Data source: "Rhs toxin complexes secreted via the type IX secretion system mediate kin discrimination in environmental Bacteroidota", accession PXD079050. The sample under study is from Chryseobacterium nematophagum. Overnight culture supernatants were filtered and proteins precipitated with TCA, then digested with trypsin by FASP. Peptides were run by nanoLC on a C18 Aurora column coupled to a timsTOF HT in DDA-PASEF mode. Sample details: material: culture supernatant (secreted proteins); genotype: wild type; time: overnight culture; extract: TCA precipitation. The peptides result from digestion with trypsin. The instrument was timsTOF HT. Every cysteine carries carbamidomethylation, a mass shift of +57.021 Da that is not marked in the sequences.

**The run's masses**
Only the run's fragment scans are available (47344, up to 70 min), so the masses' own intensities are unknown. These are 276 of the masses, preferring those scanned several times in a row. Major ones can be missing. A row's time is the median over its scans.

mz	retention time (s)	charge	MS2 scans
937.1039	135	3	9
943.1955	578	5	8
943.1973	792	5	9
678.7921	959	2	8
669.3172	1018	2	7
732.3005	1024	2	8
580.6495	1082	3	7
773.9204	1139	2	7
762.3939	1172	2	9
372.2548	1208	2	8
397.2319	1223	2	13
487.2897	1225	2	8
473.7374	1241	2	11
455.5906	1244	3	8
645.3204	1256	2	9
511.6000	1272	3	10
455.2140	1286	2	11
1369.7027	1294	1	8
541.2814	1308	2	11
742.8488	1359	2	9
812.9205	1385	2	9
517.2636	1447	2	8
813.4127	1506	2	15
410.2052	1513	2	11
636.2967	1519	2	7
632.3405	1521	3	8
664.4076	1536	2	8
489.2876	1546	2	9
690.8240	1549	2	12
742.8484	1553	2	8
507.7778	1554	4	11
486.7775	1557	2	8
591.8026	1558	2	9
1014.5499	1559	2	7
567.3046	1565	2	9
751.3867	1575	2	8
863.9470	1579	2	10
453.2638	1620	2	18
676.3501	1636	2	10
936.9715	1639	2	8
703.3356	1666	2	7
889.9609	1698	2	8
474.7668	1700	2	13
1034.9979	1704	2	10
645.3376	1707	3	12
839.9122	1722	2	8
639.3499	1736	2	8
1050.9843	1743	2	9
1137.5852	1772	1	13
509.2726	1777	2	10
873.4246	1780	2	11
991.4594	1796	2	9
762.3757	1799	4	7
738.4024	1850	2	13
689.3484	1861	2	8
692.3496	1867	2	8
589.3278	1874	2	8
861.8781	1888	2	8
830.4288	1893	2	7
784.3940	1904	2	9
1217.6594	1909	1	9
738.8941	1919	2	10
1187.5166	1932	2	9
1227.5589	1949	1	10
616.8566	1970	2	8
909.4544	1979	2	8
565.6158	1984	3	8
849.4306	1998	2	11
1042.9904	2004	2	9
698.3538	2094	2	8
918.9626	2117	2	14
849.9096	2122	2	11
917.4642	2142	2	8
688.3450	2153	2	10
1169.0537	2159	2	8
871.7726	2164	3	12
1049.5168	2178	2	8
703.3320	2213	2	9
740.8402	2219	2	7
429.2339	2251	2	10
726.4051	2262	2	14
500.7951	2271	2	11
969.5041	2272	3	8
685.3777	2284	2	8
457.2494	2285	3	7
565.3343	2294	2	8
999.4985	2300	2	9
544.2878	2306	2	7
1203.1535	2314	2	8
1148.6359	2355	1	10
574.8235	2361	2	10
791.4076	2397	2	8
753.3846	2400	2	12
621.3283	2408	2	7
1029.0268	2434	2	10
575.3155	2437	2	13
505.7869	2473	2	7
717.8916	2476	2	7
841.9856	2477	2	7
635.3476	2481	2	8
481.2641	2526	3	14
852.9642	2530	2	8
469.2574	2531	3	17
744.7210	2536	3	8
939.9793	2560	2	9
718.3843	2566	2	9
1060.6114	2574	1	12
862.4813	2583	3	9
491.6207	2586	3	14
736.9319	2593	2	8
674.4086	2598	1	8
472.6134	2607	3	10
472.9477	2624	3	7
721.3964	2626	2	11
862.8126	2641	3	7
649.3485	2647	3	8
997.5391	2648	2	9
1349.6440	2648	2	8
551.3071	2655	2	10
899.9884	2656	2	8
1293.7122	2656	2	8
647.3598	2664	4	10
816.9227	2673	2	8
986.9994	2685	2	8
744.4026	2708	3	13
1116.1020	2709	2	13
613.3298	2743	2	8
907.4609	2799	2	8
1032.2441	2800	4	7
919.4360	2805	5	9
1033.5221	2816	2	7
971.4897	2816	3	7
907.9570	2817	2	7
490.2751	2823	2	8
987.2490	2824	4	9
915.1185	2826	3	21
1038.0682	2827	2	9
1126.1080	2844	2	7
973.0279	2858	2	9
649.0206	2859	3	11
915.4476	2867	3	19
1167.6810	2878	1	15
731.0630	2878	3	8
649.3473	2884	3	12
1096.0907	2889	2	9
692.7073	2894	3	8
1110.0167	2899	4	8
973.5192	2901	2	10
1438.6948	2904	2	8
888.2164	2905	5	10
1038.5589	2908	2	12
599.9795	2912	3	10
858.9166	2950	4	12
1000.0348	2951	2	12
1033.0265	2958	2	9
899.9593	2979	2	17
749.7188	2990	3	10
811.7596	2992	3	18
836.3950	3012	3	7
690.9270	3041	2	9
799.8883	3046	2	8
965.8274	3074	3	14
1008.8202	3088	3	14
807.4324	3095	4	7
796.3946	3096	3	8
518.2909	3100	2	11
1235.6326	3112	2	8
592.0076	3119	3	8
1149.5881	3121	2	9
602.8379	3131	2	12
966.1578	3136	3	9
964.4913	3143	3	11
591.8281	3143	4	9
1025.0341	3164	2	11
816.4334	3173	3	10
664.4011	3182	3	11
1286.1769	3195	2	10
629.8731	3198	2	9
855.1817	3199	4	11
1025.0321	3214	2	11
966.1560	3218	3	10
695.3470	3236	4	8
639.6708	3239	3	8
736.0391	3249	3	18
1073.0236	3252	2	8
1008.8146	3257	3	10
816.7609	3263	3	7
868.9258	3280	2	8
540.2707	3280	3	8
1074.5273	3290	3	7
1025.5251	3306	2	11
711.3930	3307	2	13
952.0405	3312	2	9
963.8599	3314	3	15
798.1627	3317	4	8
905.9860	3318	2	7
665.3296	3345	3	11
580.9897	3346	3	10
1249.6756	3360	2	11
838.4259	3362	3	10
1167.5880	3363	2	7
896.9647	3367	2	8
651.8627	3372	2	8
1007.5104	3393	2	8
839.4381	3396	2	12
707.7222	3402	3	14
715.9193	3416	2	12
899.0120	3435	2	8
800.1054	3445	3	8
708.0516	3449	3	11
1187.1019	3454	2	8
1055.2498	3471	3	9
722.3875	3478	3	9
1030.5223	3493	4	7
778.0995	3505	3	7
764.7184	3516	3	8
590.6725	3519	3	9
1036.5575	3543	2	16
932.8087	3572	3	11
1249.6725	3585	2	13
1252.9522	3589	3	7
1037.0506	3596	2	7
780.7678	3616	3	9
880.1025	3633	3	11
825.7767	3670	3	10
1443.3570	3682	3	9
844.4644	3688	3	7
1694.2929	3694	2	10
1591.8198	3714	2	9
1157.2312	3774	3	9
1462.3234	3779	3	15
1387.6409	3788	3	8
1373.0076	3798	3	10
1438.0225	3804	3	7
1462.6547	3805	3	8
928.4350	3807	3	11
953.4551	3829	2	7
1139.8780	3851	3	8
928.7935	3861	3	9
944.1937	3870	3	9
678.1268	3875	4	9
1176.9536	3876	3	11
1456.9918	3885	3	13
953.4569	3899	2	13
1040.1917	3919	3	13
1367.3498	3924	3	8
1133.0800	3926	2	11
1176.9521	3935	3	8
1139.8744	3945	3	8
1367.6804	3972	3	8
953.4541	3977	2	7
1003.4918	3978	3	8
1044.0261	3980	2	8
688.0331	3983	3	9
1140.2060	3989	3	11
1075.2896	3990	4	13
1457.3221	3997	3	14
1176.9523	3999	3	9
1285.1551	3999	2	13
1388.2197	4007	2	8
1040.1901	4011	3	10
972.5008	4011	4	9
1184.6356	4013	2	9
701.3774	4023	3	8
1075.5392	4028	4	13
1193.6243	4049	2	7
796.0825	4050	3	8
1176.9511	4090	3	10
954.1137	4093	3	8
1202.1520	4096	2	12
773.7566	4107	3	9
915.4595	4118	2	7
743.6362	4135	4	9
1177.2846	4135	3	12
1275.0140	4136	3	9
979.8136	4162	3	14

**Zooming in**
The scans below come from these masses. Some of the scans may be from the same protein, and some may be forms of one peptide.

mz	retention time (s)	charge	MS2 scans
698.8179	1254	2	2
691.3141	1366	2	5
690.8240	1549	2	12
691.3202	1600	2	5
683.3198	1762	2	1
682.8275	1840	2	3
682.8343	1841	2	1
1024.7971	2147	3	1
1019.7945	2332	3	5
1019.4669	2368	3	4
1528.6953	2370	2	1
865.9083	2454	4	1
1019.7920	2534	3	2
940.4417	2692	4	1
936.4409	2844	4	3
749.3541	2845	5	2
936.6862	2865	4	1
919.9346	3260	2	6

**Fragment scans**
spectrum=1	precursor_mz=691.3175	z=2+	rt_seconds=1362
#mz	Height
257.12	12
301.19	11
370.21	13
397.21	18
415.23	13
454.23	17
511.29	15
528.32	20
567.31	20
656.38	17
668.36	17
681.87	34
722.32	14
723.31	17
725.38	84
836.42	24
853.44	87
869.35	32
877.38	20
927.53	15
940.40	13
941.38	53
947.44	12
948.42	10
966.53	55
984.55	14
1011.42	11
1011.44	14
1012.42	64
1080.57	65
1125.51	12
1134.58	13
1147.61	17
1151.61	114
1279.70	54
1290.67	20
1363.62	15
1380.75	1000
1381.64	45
Peptide call: ANALAAM(ox)N(deam)NSMTR (0.35); alternatively ANALAAM(ox)NN(deam)SMTR (0.25)
Too few site-determining ions to place the modification firmly.
Protein: T9SS C-terminal target domain-containing protein (D1632_11050, A0A3M7LD22), if the peptide is right
Peak annotations, assuming the first: {"y6": 723.31, "y8": 941.38, "y9": 1012.42, "y10": 1125.51, "b3": 257.12, "b4": 370.21, "y8-64": 877.38, "y9-64": 948.42}

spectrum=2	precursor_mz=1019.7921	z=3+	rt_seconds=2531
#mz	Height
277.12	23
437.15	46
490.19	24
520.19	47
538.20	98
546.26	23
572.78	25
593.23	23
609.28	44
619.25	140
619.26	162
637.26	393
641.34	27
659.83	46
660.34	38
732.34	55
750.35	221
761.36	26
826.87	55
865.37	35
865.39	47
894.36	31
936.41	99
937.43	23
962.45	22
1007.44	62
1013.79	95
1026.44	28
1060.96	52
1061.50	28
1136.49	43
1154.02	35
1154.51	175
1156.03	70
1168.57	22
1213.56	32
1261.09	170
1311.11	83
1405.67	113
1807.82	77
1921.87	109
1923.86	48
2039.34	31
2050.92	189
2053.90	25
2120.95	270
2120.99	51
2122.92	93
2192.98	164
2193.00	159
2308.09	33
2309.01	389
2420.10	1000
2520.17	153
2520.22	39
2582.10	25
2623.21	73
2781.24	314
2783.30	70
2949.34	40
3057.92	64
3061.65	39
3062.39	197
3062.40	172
Peptide call: FECTVIDAAQ(deam)NGVMDSSSRPNADDSTLR (0.90); alternatively FECTVIDAAQN(deam)GVMDSSSRPNADDSTLR (0.05)
Too few site-determining ions to place the modification firmly.
Protein: T9SS C-terminal target domain-containing protein (D1632_11050, A0A3M7LD22)
Peak annotations, assuming the first: {"y10^2": 572.78, "y12^2": 659.83, "y13": 1405.67, "y17": 1807.82, "y18": 1921.87, "y19": 2050.92, "y21": 2192.98, "y22^2": 1154.51, "y24": 2520.17, "y25^2": 1311.11, "y26": 2781.24, "b2": 277.12, "b3": 437.15, "b4": 538.20, "b5": 637.26, "b6": 750.35, "b7": 865.37, "b8": 936.41, "b9": 1007.44, "b10": 1136.49, "b24": 2582.10, "b4-18": 520.19, "b5-18": 619.26, "b6-18": 732.34, "b19-18^2": 1026.44, "precursor-18^3": 1013.79, "ECTV internal": 490.19}

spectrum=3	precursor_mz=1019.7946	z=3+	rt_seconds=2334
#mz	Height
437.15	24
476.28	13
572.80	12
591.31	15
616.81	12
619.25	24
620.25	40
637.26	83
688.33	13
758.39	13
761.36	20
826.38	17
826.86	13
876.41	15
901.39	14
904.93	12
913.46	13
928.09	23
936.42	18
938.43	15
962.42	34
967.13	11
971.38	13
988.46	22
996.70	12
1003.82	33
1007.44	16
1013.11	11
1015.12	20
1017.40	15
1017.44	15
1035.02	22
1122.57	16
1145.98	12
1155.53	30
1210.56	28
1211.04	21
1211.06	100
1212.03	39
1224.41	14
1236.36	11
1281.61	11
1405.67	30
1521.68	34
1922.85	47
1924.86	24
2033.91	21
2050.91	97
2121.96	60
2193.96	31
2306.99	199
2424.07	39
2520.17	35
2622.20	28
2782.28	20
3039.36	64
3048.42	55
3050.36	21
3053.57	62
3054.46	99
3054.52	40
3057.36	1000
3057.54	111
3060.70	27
Peptide call: FECTVIDAAQN(deam)GVMDSSSRPNADDSTLR (0.35)
Protein: T9SS C-terminal target domain-containing protein (D1632_11050, A0A3M7LD22), if the peptide is right
Peak annotations: {"y4": 476.28, "y5": 591.31, "y9": 988.46, "y10^2": 572.80, "y13": 1405.67, "y15^2": 826.38, "y18": 1922.85, "y19": 2050.91, "y20": 2121.96, "y23^2": 1211.06, "y24": 2520.17, "b3": 437.15, "b5": 637.26, "b8": 936.42, "b9": 1007.44, "y6-18": 688.33, "y19-17": 2033.91, "y19-17^2": 1017.44, "y22-17^2": 1145.98, "b5-18": 619.25, "precursor": 3057.36}

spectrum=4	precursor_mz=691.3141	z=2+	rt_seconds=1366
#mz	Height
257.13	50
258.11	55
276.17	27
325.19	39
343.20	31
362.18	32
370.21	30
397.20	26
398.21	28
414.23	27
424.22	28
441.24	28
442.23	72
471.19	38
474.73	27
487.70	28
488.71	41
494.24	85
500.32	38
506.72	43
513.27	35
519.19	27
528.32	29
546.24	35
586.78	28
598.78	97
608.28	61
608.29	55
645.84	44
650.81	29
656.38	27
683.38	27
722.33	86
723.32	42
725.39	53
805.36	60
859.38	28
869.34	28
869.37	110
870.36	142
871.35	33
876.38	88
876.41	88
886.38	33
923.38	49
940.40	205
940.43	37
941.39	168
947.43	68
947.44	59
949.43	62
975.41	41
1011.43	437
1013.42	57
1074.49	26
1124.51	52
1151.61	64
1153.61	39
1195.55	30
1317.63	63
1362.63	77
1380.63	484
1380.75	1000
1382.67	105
Peptide call: AN(deam)ALAAM(ox)NNSMTR (0.98)
Protein: T9SS C-terminal target domain-containing protein (D1632_11050, A0A3M7LD22)
Peak annotations: {"y2": 276.17, "y4": 494.24, "y5": 608.28, "y6": 722.33, "y7": 869.37, "y8": 940.40, "y9": 1011.43, "y10": 1124.51, "y11": 1195.55, "b3": 258.11, "b5": 442.23, "b6": 513.27, "b10": 975.41, "y7-64": 805.36, "y8-17": 923.38, "b5-18": 424.22, "b9-18": 870.36, "b9-17": 871.35, "a5": 414.23, "a10": 947.43}

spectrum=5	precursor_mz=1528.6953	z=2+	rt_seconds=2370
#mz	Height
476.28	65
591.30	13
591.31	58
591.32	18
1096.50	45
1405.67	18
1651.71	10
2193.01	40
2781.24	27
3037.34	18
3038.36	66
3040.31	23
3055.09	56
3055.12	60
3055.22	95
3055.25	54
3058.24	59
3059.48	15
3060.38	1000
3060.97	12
Peptide call: FECTVIDAAQNGVMDSSSRPNADDSTLR (0.60)
Protein: T9SS C-terminal target domain-containing protein (D1632_11050, A0A3M7LD22), if the peptide is right
Peak annotations: {"y4": 476.28, "y5": 591.31, "y21^2": 1096.50, "b13": 1405.67, "b15": 1651.71}

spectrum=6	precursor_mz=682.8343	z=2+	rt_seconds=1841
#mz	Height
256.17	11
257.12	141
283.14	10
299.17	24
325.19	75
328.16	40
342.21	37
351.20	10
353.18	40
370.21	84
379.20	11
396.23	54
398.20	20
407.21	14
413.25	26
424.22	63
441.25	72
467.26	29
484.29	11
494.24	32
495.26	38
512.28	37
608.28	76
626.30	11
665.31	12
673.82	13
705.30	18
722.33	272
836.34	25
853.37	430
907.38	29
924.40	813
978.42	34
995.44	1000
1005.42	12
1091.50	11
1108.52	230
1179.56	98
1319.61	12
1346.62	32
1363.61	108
Compared with scan 4, the neutral mass is about 16.96 Da lighter. The peaks in common include scan 4's y4, y5 and y6.
Peptide call: ANALAAMNNSMTR (0.90)
Protein: T9SS C-terminal target domain-containing protein (D1632_11050, A0A3M7LD22)
Peak annotations: {"y3": 407.21, "y4": 494.24, "y5": 608.28, "y6": 722.33, "y7": 853.37, "y8": 924.40, "y9": 995.44, "y10": 1108.52, "y11": 1179.56, "b3": 257.12, "b4": 370.21, "b5": 441.25, "b6": 512.28, "y6-17": 705.30, "y7-17": 836.34, "y8-17": 907.38, "y9-17": 978.42, "y10-17": 1091.50, "b4-17": 353.18, "b5-17": 424.22, "b6-17": 495.26, "b7-17": 626.30, "a4": 342.21, "a5": 413.25, "a6": 484.29, "precursor-18^2": 673.82, "ALA internal": 256.17}

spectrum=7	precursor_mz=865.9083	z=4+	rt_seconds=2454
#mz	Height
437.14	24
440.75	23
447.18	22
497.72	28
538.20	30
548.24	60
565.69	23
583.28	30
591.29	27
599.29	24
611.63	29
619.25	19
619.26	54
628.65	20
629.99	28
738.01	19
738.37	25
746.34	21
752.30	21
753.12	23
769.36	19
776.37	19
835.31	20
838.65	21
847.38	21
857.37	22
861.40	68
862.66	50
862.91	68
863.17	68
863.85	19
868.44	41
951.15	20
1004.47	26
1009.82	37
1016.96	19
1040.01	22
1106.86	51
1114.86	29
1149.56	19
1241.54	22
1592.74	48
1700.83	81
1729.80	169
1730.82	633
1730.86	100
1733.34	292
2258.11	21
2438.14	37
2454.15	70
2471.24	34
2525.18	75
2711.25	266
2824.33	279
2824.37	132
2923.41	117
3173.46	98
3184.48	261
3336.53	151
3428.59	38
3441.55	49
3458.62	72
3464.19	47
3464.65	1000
Compared with scan 2, the neutral mass is about 403.25 Da heavier. The peaks in common include scan 2's b4. Moved by the same mass: scan 2's y19 to 2454.15 (y22 here), y24 to 2923.41 (y27 here), y26 to 3184.48 (y29 here).
Peptide call: FECTVIDAAQNGVMDSSSRPNADDSTLRTFR (0.90)
Protein: T9SS C-terminal target domain-containing protein (D1632_11050, A0A3M7LD22)
Peak annotations: {"y7^2": 440.75, "y10^2": 591.29, "y20^3": 738.01, "y22": 2454.15, "y23": 2525.18, "y25": 2711.25, "y26": 2824.33, "y27": 2923.41, "y29": 3184.48, "y29^2": 1592.74, "b4": 538.20, "b5-18": 619.26, "precursor-18^4": 861.40}

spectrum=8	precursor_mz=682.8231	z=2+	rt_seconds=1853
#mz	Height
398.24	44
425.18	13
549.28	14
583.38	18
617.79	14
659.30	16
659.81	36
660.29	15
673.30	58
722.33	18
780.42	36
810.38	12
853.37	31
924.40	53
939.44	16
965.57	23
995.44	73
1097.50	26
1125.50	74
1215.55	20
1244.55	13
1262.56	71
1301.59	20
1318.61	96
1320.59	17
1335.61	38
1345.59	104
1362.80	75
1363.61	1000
The same precursor as scan 6 and at about the same time. Shared peaks include scan 6's y6, y7, y8 and y9.
Peptide call: ANALAAMNNSMTR (0.90)
Protein: T9SS C-terminal target domain-containing protein (D1632_11050, A0A3M7LD22)
Peak annotations: {"y6": 722.33, "y7": 853.37, "y8": 924.40, "y9": 995.44}

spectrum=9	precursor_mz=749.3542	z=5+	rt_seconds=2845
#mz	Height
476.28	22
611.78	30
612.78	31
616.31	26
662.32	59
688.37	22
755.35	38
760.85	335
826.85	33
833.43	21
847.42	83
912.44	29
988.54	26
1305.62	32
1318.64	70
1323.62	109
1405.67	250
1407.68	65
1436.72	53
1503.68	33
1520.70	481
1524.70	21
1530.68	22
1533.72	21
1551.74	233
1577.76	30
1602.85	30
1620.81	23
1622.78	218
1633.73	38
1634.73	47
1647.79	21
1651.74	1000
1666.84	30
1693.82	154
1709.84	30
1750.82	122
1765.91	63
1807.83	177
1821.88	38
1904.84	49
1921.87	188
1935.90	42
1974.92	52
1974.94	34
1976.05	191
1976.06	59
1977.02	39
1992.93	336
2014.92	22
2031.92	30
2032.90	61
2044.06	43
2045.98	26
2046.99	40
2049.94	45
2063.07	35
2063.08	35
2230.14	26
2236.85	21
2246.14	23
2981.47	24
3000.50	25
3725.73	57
Against scan 2, this peptide measures about 685.38 Da heavier. The peaks in common include scan 2's y13, y17 and y18. Shifted by that mass: scan 2's b10 to 1821.88 (b16 here).
Peptide call: KDDLSKFECTVIDAAQNGVMDSSSRPNADDSTLR (0.90)
Protein: T9SS C-terminal target domain-containing protein (D1632_11050, A0A3M7LD22)
Peak annotations: {"y4": 476.28, "y11^2": 616.31, "y12": 1318.64, "y13": 1405.67, "y14": 1520.70, "y14^2": 760.85, "y15": 1651.74, "y16": 1750.82, "y17": 1807.83, "y18": 1921.87, "y19": 2049.94, "b10^2": 612.78, "b11": 1323.62, "b11^2": 662.32, "b12": 1436.72, "b13": 1551.74, "b14": 1622.78, "b15": 1693.82, "b15^2": 847.42, "b16": 1821.88, "b17": 1935.90, "b18": 1992.93, "y14-17": 1503.68, "y15-18": 1633.73, "y15-17": 1634.73, "y18-17": 1904.84, "y19-18": 2031.92, "y19-17": 2032.90, "b11-18": 1305.62, "b13-18": 1533.72, "b18-18": 1974.92}

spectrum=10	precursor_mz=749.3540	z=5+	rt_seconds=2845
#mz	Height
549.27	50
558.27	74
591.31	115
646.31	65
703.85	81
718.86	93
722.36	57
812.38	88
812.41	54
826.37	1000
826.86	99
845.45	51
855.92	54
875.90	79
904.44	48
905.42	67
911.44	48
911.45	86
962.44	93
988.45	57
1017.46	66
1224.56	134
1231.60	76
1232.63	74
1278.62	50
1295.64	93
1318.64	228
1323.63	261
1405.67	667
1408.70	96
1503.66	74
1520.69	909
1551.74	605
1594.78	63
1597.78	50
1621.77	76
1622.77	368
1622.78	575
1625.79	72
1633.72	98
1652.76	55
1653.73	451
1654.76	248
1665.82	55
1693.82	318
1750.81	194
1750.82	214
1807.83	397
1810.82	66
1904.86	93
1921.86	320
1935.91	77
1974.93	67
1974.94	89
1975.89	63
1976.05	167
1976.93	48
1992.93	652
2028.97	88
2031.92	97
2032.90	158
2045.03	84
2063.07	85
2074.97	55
The same precursor as scan 9 and at about the same time. The peaks in common include scan 9's b17, b18, y12, y13, y14, y16, y17 and y18.
Peptide call: KDDLSKFECTVIDAAQNGVMDSSSRPNADDSTLR (0.90)
Protein: T9SS C-terminal target domain-containing protein (D1632_11050, A0A3M7LD22)
Peak annotations: {"y5": 591.31, "y11": 1231.60, "y12": 1318.64, "y13": 1405.67, "y14": 1520.69, "y15^2": 826.37, "y16": 1750.81, "y16^2": 875.90, "y17": 1807.83, "y18": 1921.86, "b10": 1224.56, "b11": 1323.63, "b12^2": 718.86, "b13": 1551.74, "b14": 1622.78, "b15": 1693.82, "b16^2": 911.44, "b17": 1935.91, "b18": 1992.93, "y14-17": 1503.66, "y15-18": 1633.72, "y18-17": 1904.86, "y19-18": 2031.92, "y19-17": 2032.90, "b18-18": 1974.93, "b18-17": 1975.89, "b19-17": 2074.97, "a11": 1295.64, "a14": 1594.78, "a15": 1665.82}

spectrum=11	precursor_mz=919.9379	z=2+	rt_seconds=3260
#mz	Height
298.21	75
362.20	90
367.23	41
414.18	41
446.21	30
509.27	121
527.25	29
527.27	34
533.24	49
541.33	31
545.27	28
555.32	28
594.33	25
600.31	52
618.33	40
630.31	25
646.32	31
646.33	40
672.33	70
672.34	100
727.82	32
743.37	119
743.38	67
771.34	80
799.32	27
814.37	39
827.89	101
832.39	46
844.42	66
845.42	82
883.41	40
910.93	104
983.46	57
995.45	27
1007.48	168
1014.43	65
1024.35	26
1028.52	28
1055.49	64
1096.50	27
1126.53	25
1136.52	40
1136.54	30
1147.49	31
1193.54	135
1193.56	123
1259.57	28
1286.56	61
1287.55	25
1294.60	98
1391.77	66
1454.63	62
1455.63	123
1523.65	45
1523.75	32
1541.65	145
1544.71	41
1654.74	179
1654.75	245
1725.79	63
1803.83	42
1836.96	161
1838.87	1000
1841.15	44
Peptide call: LALSCTGEYTAYFGGTK (0.99)
Protein: T9SS C-terminal target domain-containing protein (D1632_11050, A0A3M7LD22)
Peak annotations: {"y4": 362.20, "y5": 509.27, "y6": 672.33, "y7": 743.37, "y8": 844.42, "y9": 1007.48, "y10": 1136.52, "y11": 1193.54, "y12": 1294.60, "y13": 1454.63, "y13^2": 727.82, "y14": 1541.65, "y14^2": 771.34, "y15": 1654.74, "y16": 1725.79, "b3": 298.21, "b5": 545.27, "b6": 646.33, "b8": 832.39, "b9": 995.45, "b10": 1096.50, "y14-18": 1523.65, "b4-18": 367.23, "b5-18": 527.27, "b8-18": 814.37, "a6": 618.33, "precursor-18^2": 910.93, "precursor": 1838.87}

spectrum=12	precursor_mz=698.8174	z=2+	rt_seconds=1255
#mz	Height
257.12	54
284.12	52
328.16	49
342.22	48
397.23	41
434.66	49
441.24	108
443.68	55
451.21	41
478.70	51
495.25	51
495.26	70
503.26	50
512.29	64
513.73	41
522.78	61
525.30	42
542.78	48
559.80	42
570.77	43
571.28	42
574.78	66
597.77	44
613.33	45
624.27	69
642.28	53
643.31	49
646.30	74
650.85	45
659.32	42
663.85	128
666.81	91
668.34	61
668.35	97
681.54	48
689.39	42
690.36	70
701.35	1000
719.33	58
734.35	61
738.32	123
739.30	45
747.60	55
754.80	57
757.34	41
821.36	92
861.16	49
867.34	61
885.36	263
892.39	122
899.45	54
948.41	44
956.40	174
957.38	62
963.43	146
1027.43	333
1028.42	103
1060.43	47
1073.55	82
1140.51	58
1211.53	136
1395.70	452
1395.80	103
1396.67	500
Against scan 6, this peptide measures about 31.97 Da heavier. Recurring here: scan 6's b3, b5 and b6. Moved by the same mass: scan 6's y10 to 1140.51, y11 to 1211.53.
Peptide call: ANALAAM(ox)NNSM(ox)TR (0.99)
Protein: T9SS C-terminal target domain-containing protein (D1632_11050, A0A3M7LD22)
Peak annotations: {"y5": 624.27, "y6": 738.32, "y7": 885.36, "y8": 956.40, "y8^2": 478.70, "y9": 1027.43, "y10": 1140.51, "y10^2": 570.77, "y11": 1211.53, "b3": 257.12, "b5": 441.24, "b6": 512.29, "b7": 659.32, "y7-18": 867.34, "y7-17^2": 434.66, "y9-64": 963.43, "y11-17^2": 597.77, "b6-17": 495.25, "b7-17": 642.28, "precursor-64^2": 666.81}

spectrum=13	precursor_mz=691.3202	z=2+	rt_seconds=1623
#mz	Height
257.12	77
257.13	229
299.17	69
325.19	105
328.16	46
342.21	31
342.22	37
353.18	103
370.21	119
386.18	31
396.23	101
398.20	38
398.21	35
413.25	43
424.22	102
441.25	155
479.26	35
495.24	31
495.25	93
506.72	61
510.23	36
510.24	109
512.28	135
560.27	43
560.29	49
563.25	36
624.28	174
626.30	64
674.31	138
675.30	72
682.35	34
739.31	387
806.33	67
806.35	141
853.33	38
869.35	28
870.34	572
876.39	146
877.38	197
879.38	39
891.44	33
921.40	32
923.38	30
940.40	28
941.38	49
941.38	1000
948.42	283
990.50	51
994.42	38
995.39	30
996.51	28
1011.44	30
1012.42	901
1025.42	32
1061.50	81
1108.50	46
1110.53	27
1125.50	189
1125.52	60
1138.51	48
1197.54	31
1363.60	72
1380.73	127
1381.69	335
Compared with scan 12, the neutral mass is about 14.99 Da lighter. Recurring here: scan 12's b3, b5, b6 and y5. Shifted by that mass: scan 12's y7 to 870.34, y9 to 1012.42, y10 to 1125.50.
Peptide call: ANALAAMN(deam)NSM(ox)TR (0.95)
Protein: T9SS C-terminal target domain-containing protein (D1632_11050, A0A3M7LD22)
Peak annotations: {"y4": 510.24, "y5": 624.28, "y6": 739.31, "y7": 870.34, "y8": 941.38, "y9": 1012.42, "y9^2": 506.72, "y10": 1125.50, "y10^2": 563.25, "b3": 257.13, "b4": 370.21, "b5": 441.25, "b6": 512.28, "y6-64": 675.30, "y7-64": 806.35, "y7-17": 853.33, "y8-64": 877.38, "y8-18": 923.38, "y9-64": 948.42, "y9-18": 994.42, "y9-17": 995.39, "y10-64": 1061.50, "b4-17": 353.18, "b5-17": 424.22, "b6-17": 495.25, "b7-17": 626.30, "a5": 413.25, "NAL internal": 299.17}

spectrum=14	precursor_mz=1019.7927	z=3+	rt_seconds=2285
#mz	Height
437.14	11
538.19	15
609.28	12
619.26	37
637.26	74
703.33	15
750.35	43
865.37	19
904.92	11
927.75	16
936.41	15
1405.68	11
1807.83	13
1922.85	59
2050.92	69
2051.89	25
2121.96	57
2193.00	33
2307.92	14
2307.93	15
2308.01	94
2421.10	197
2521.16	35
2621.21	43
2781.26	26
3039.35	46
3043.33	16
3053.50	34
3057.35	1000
The same precursor as scan 2, but 4 min earlier. A modification may sit on another residue here, which would move the fragments between the two sites. The peaks in common include that scan's b6, b7, b8, y13, y17, y19, y21 and y26.
Peptide call: FECTVIDAAQN(deam)GVMDSSSRPNADDSTLR (0.70)
Protein: T9SS C-terminal target domain-containing protein (D1632_11050, A0A3M7LD22), if the peptide is right
Peak annotations: {"y13": 1405.68, "y13^2": 703.33, "y17": 1807.83, "y18": 1922.85, "y19": 2050.92, "y20": 2121.96, "y21": 2193.00, "y22": 2308.01, "y23": 2421.10, "y25": 2621.21, "y26": 2781.26, "y26^3": 927.75, "b3": 437.14, "b4": 538.19, "b5": 637.26, "b6": 750.35, "b7": 865.37, "b8": 936.41, "b5-18": 619.26, "b19-18": 2051.89, "precursor": 3057.35}

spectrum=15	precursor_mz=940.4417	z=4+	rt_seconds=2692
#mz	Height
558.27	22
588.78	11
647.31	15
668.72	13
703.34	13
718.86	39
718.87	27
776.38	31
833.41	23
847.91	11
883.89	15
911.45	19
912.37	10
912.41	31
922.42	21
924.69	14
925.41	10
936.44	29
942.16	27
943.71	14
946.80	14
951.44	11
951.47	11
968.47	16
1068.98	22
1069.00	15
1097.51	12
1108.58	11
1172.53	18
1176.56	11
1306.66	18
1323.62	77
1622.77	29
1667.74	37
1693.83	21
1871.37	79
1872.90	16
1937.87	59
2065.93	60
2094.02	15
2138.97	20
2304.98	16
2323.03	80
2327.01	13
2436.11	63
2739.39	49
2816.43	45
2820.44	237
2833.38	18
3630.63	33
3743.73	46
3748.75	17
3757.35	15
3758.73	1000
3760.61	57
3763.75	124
Against scan 9, the neutral mass is about 16.00 Da heavier. Shared peaks include that scan's b11, b14 and b15. Moved by the same mass: that scan's y15 to 1667.74, y18 to 1937.87, y19 to 2065.93.
Peptide call: KDDLSKFECTVIDAAQNGVM(ox)DSSSRPNADDSTLR (0.90)
Protein: T9SS C-terminal target domain-containing protein (D1632_11050, A0A3M7LD22)
Peak annotations: {"y13^2": 703.34, "y15": 1667.74, "y16^2": 883.89, "y17^2": 912.41, "y18": 1937.87, "y19": 2065.93, "y20^2": 1068.98, "y22": 2323.03, "y23": 2436.11, "y32^3": 1172.53, "y33": 3630.63, "b11": 1323.62, "b12^2": 718.86, "b13^2": 776.38, "b14": 1622.77, "b15": 1693.83, "b16^2": 911.45, "b17^2": 968.47, "y22-18": 2304.98, "precursor": 3758.73}

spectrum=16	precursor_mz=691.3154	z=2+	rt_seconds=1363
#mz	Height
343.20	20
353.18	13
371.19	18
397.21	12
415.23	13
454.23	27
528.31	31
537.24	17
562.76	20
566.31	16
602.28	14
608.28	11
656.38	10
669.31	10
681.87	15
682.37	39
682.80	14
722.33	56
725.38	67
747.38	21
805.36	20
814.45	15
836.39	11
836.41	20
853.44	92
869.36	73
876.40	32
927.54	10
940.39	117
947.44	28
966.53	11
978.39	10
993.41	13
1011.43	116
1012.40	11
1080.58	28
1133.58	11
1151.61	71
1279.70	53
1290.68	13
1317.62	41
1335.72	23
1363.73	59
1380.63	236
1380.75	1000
Same precursor as scan 4 and at about the same time. Shared peaks include scan 4's y5, y6, y7, y8 and y9.
Peptide call: AN(deam)ALAAM(ox)NNSMTR (0.95)
Protein: T9SS C-terminal target domain-containing protein (D1632_11050, A0A3M7LD22)
Peak annotations: {"y5": 608.28, "y6": 722.33, "y7": 869.36, "y8": 940.39, "y9": 1011.43, "y10^2": 562.76, "b4": 371.19, "y7-64": 805.36, "y8-64": 876.40, "y9-64": 947.44, "y9-18": 993.41, "a4": 343.20, "precursor-17^2": 682.80}

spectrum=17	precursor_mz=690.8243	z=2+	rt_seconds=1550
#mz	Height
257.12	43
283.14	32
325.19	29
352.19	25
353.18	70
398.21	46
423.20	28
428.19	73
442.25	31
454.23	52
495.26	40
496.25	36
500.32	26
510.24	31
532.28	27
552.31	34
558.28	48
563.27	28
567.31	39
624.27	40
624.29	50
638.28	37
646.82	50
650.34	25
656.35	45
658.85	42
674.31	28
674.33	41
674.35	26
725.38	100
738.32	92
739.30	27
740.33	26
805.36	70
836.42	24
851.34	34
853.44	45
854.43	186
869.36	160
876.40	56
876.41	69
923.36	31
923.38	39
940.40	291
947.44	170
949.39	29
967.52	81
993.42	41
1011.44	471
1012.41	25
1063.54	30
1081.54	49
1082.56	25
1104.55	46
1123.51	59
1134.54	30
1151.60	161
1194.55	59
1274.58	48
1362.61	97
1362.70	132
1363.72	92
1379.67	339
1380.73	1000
Relative to scan 12, this peptide measures about 15.99 Da lighter. Recurring here: scan 12's y5 and y6. Moved by the same mass: scan 12's y7 to 869.36, y8 to 940.40, y9 to 1011.44.
Peptide call: ANALAAMNNSM(ox)TR (0.99)
Protein: T9SS C-terminal target domain-containing protein (D1632_11050, A0A3M7LD22)
Peak annotations: {"y3": 423.20, "y4": 510.24, "y5": 624.27, "y6": 738.32, "y7": 869.36, "y8": 940.40, "y9": 1011.44, "y7-18": 851.34, "y8-64": 876.40, "y8-17": 923.38, "y9-18": 993.42, "b4-17": 353.18, "b6-17": 495.26, "b8-17": 740.33}

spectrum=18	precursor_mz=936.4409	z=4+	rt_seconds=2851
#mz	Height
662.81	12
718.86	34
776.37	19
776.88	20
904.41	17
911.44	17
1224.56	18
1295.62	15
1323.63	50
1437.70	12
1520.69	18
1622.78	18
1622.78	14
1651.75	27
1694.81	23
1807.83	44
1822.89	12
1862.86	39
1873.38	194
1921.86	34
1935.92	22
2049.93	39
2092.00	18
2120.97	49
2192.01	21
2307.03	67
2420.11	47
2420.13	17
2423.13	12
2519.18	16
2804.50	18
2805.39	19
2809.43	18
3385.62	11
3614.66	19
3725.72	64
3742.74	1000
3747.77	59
The same neutral mass as scan 9, at another charge and at about the same time. Recurring here: that scan's b11, b14, b17, y14, y15, y17, y18 and y19.
Peptide call: KDDLSKFECTVIDAAQNGVMDSSSRPNADDSTLR (0.90)
Protein: T9SS C-terminal target domain-containing protein (D1632_11050, A0A3M7LD22)
Peak annotations: {"y14": 1520.69, "y15": 1651.75, "y17": 1807.83, "y17^2": 904.41, "y18": 1921.86, "y19": 2049.93, "y20": 2120.97, "y21": 2192.01, "y22": 2307.03, "y23": 2420.11, "y24": 2519.18, "y33": 3614.66, "b10": 1224.56, "b11": 1323.63, "b12^2": 718.86, "b13^2": 776.37, "b14": 1622.78, "b16^2": 911.44, "b17": 1935.92, "b19": 2092.00, "precursor": 3742.74, "b13^2 13C": 776.88}

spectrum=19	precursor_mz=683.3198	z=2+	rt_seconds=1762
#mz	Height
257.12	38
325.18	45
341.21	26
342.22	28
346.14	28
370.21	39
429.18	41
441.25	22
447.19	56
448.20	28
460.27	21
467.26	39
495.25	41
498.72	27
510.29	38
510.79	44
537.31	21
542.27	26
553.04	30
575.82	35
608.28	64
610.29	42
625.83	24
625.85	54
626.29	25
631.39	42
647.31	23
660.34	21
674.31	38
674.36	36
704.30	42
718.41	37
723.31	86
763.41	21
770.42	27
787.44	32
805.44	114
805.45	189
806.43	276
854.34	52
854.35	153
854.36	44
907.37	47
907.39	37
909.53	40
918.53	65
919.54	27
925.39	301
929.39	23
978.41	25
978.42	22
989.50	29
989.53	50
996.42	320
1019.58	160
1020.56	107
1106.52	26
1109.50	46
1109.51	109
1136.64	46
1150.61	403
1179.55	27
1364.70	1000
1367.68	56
Against scan 6, the neutral mass is about 0.97 Da heavier. Recurring here: that scan's b3, b4, b5 and y5. Moved by the same mass: that scan's y6 to 723.31, y7 to 854.35, y8 to 925.39, y9 to 996.42, y10 to 1109.51.
Peptide call: ANALAAMN(deam)NSMTR (0.95)
Protein: T9SS C-terminal target domain-containing protein (D1632_11050, A0A3M7LD22)
Peak annotations: {"y5": 608.28, "y6": 723.31, "y7": 854.35, "y8": 925.39, "y9": 996.42, "y9^2": 498.72, "y10": 1109.51, "b3": 257.12, "b4": 370.21, "b5": 441.25, "y8-18": 907.37, "y9-18": 978.41, "b6-17": 495.25, "b7-17": 626.29, "precursor-18^2": 674.31}

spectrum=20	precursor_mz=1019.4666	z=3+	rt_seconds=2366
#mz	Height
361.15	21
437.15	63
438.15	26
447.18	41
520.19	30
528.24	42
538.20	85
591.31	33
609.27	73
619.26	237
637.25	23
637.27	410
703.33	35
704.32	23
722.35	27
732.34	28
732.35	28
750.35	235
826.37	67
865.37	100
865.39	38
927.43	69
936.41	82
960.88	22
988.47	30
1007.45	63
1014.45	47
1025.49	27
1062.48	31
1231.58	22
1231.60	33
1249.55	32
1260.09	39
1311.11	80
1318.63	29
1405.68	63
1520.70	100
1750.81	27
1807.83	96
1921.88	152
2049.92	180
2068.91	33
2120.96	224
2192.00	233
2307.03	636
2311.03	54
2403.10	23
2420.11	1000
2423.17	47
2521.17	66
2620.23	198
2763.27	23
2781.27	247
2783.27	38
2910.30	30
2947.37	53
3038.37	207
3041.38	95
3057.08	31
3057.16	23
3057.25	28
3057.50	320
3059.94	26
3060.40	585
Compared with scan 2, the neutral mass is about 0.98 Da lighter. The peaks in common include scan 2's b5, b6, b7, b8, b9, y13, y17 and y18. Moved by the same mass: scan 2's y19 to 2049.92, y21 to 2192.00.
Peptide call: FECTVIDAAQNGVMDSSSRPNADDSTLR (0.99)
Protein: T9SS C-terminal target domain-containing protein (D1632_11050, A0A3M7LD22)
Peak annotations: {"y5": 591.31, "y9": 988.47, "y11": 1231.60, "y12": 1318.63, "y13": 1405.68, "y13^2": 703.33, "y14": 1520.70, "y15^2": 826.37, "y16": 1750.81, "y17": 1807.83, "y18": 1921.88, "y19": 2049.92, "y20": 2120.96, "y21": 2192.00, "y22": 2307.03, "y23": 2420.11, "y24^2": 1260.09, "y25": 2620.23, "b3": 437.15, "b4": 538.20, "b5": 637.27, "b6": 750.35, "b7": 865.37, "b8": 936.41, "b9": 1007.45, "b11": 1249.55, "b19": 2068.91, "y23-17": 2403.10, "b4-18": 520.19, "b5-18": 619.26, "b6-18": 732.34, "a5": 609.27, "a6": 722.35, "CTV internal": 361.15}

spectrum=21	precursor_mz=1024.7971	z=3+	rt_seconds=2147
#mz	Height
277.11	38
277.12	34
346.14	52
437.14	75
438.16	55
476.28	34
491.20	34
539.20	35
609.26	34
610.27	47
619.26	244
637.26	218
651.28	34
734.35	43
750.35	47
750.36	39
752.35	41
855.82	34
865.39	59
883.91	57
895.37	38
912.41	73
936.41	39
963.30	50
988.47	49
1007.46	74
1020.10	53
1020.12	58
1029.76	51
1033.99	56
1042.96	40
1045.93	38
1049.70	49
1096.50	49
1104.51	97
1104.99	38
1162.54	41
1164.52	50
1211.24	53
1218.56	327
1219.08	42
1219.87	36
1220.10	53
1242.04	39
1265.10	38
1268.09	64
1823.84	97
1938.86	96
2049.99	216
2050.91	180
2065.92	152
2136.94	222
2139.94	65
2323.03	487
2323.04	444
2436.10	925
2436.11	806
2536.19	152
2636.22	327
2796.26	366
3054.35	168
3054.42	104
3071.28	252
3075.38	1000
Relative to scan 20, the neutral mass is about 15.99 Da heavier. Recurring here: that scan's b3, b5, b6, b7, b8, b9 and y9. Shifted by that mass: that scan's y17 to 1823.84, y19 to 2065.92, y20 to 2136.94, y22 to 2323.03, y23 to 2436.10.
Peptide call: FECTVIDAAQNGVM(ox)DSSSRPNADDSTLR (0.90)
Protein: T9SS C-terminal target domain-containing protein (D1632_11050, A0A3M7LD22)
Peak annotations: {"y4": 476.28, "y9": 988.47, "y16^2": 883.91, "y17": 1823.84, "y17^2": 912.41, "y19": 2065.92, "y20": 2136.94, "y21^2": 1104.51, "y22": 2323.03, "y23": 2436.10, "y23^2": 1218.56, "y24^2": 1268.09, "y25": 2636.22, "y26": 2796.26, "b2": 277.12, "b3": 437.14, "b5": 637.26, "b6": 750.35, "b7": 865.39, "b8": 936.41, "b9": 1007.46, "b19^2": 1042.96, "y14-17^2": 752.35, "b5-18": 619.26}

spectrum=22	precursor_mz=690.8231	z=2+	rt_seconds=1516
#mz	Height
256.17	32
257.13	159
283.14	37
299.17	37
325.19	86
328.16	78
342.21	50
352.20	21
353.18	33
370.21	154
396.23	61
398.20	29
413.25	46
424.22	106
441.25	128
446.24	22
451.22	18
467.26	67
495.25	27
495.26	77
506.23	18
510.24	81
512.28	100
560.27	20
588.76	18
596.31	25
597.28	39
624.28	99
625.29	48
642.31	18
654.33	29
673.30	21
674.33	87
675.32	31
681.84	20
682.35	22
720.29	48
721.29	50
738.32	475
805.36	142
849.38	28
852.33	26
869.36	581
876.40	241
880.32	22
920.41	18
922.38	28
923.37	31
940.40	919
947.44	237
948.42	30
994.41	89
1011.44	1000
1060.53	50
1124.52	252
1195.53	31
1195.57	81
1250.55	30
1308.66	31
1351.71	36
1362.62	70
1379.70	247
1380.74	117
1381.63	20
The same precursor as scan 17. The peaks in common include scan 17's y4, y5, y6, y7, y8 and y9.
Peptide call: ANALAAMNNSM(ox)TR (0.99)
Protein: T9SS C-terminal target domain-containing protein (D1632_11050, A0A3M7LD22)
Peak annotations: {"y4": 510.24, "y5": 624.28, "y6": 738.32, "y7": 869.36, "y8": 940.40, "y9": 1011.44, "y9^2": 506.23, "y10": 1124.52, "y11": 1195.57, "b3": 257.13, "b4": 370.21, "b5": 441.25, "b6": 512.28, "y4-64": 446.24, "y6-64": 674.33, "y6-17": 721.29, "y7-64": 805.36, "y7-17": 852.33, "y8-64": 876.40, "y8-18": 922.38, "y8-17": 923.37, "y9-64": 947.44, "y9-17": 994.41, "y10-64": 1060.53, "b4-18": 352.20, "b4-17": 353.18, "b5-17": 424.22, "b6-17": 495.26, "a4": 342.21, "a5": 413.25, "ALA internal": 256.17, "NAL internal": 299.17}

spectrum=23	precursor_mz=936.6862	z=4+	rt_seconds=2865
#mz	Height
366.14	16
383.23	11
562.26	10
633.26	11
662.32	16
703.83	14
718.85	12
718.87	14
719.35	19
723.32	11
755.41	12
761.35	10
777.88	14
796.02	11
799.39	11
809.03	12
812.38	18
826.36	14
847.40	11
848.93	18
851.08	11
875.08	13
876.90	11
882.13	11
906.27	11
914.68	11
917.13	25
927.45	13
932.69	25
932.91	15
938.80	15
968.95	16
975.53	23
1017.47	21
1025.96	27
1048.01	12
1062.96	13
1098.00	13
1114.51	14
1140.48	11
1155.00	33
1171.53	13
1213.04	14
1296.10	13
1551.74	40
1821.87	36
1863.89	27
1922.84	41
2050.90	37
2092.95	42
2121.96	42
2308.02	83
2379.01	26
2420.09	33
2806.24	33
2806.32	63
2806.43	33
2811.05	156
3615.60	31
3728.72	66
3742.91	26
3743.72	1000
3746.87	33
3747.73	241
Peptide call: KDDLSKFECTVIDAAQN(deam)GVMDSSSRPNADDSTLR (0.45); alternatively KDDLSKFECTVIDAAQNGVMDSSSRPN(deam)ADDSTLR (0.25); alternatively KDDLSKFECTVIDAAQNGVMDSSSRPNADDSTLR(cit) (0.05)
Too few site-determining ions to place the modification firmly.
Protein: T9SS C-terminal target domain-containing protein (D1632_11050, A0A3M7LD22), if the peptide is right
Peak annotations, assuming the first: {"y15^2": 826.36, "y18": 1922.84, "y19": 2050.90, "y19^2": 1025.96, "y20": 2121.96, "y22": 2308.02, "y33": 3615.60, "b9^2": 562.26, "b11^2": 662.32, "b12^2": 718.85, "b13": 1551.74, "b15^2": 847.40, "b16": 1821.87, "b17^2": 968.95, "b19": 2092.95, "precursor": 3743.72}

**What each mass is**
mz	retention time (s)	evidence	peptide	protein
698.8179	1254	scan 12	ANALAAM(ox)NNSM(ox)TR	T9SS C-terminal target domain-containing protein (A0A3M7LD22)
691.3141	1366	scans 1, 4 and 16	AN(deam)ALAAM(ox)NNSMTR	T9SS C-terminal target domain-containing protein (A0A3M7LD22)
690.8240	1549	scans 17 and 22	ANALAAMNNSM(ox)TR	T9SS C-terminal target domain-containing protein (A0A3M7LD22)
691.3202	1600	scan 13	ANALAAMN(deam)NSM(ox)TR	T9SS C-terminal target domain-containing protein (A0A3M7LD22)
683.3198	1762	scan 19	ANALAAMN(deam)NSMTR	T9SS C-terminal target domain-containing protein (A0A3M7LD22)
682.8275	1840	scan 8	ANALAAMNNSMTR	T9SS C-terminal target domain-containing protein (A0A3M7LD22)
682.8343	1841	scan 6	ANALAAMNNSMTR	T9SS C-terminal target domain-containing protein (A0A3M7LD22)
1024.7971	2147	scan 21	FECTVIDAAQNGVM(ox)DSSSRPNADDSTLR	T9SS C-terminal target domain-containing protein (A0A3M7LD22)
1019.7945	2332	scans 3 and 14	FECTVIDAAQN(deam)GVMDSSSRPNADDSTLR (uncertain)	T9SS C-terminal target domain-containing protein (A0A3M7LD22), if the peptide is right
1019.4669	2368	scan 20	FECTVIDAAQNGVMDSSSRPNADDSTLR	T9SS C-terminal target domain-containing protein (A0A3M7LD22)
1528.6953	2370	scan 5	FECTVIDAAQNGVMDSSSRPNADDSTLR (uncertain)	T9SS C-terminal target domain-containing protein (A0A3M7LD22), if the peptide is right
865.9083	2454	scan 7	FECTVIDAAQNGVMDSSSRPNADDSTLRTFR	T9SS C-terminal target domain-containing protein (A0A3M7LD22)
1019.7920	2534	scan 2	FECTVIDAAQ(deam)NGVMDSSSRPNADDSTLR (site uncertain)	T9SS C-terminal target domain-containing protein (A0A3M7LD22)
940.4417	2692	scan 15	KDDLSKFECTVIDAAQNGVM(ox)DSSSRPNADDSTLR	T9SS C-terminal target domain-containing protein (A0A3M7LD22)
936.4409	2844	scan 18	KDDLSKFECTVIDAAQNGVMDSSSRPNADDSTLR	T9SS C-terminal target domain-containing protein (A0A3M7LD22)
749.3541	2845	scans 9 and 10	KDDLSKFECTVIDAAQNGVMDSSSRPNADDSTLR	T9SS C-terminal target domain-containing protein (A0A3M7LD22)
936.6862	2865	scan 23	KDDLSKFECTVIDAAQN(deam)GVMDSSSRPNADDSTLR (only a guess)	T9SS C-terminal target domain-containing protein (A0A3M7LD22), if the peptide is right
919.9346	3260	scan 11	LALSCTGEYTAYFGGTK	T9SS C-terminal target domain-containing protein (A0A3M7LD22)

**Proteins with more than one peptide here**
- Scans 2, 4, 6, 7, 8, 9, 10, 11, 12, 13, 15, 16, 17, 18, 19, 20, 21 and 22: 5 peptides of T9SS C-terminal target domain-containing protein (D1632_11050, A0A3M7LD22). These scans cover residues 165-231 of its 975 residues. Scans 1, 3, 5, 14 and 23 may belong here too.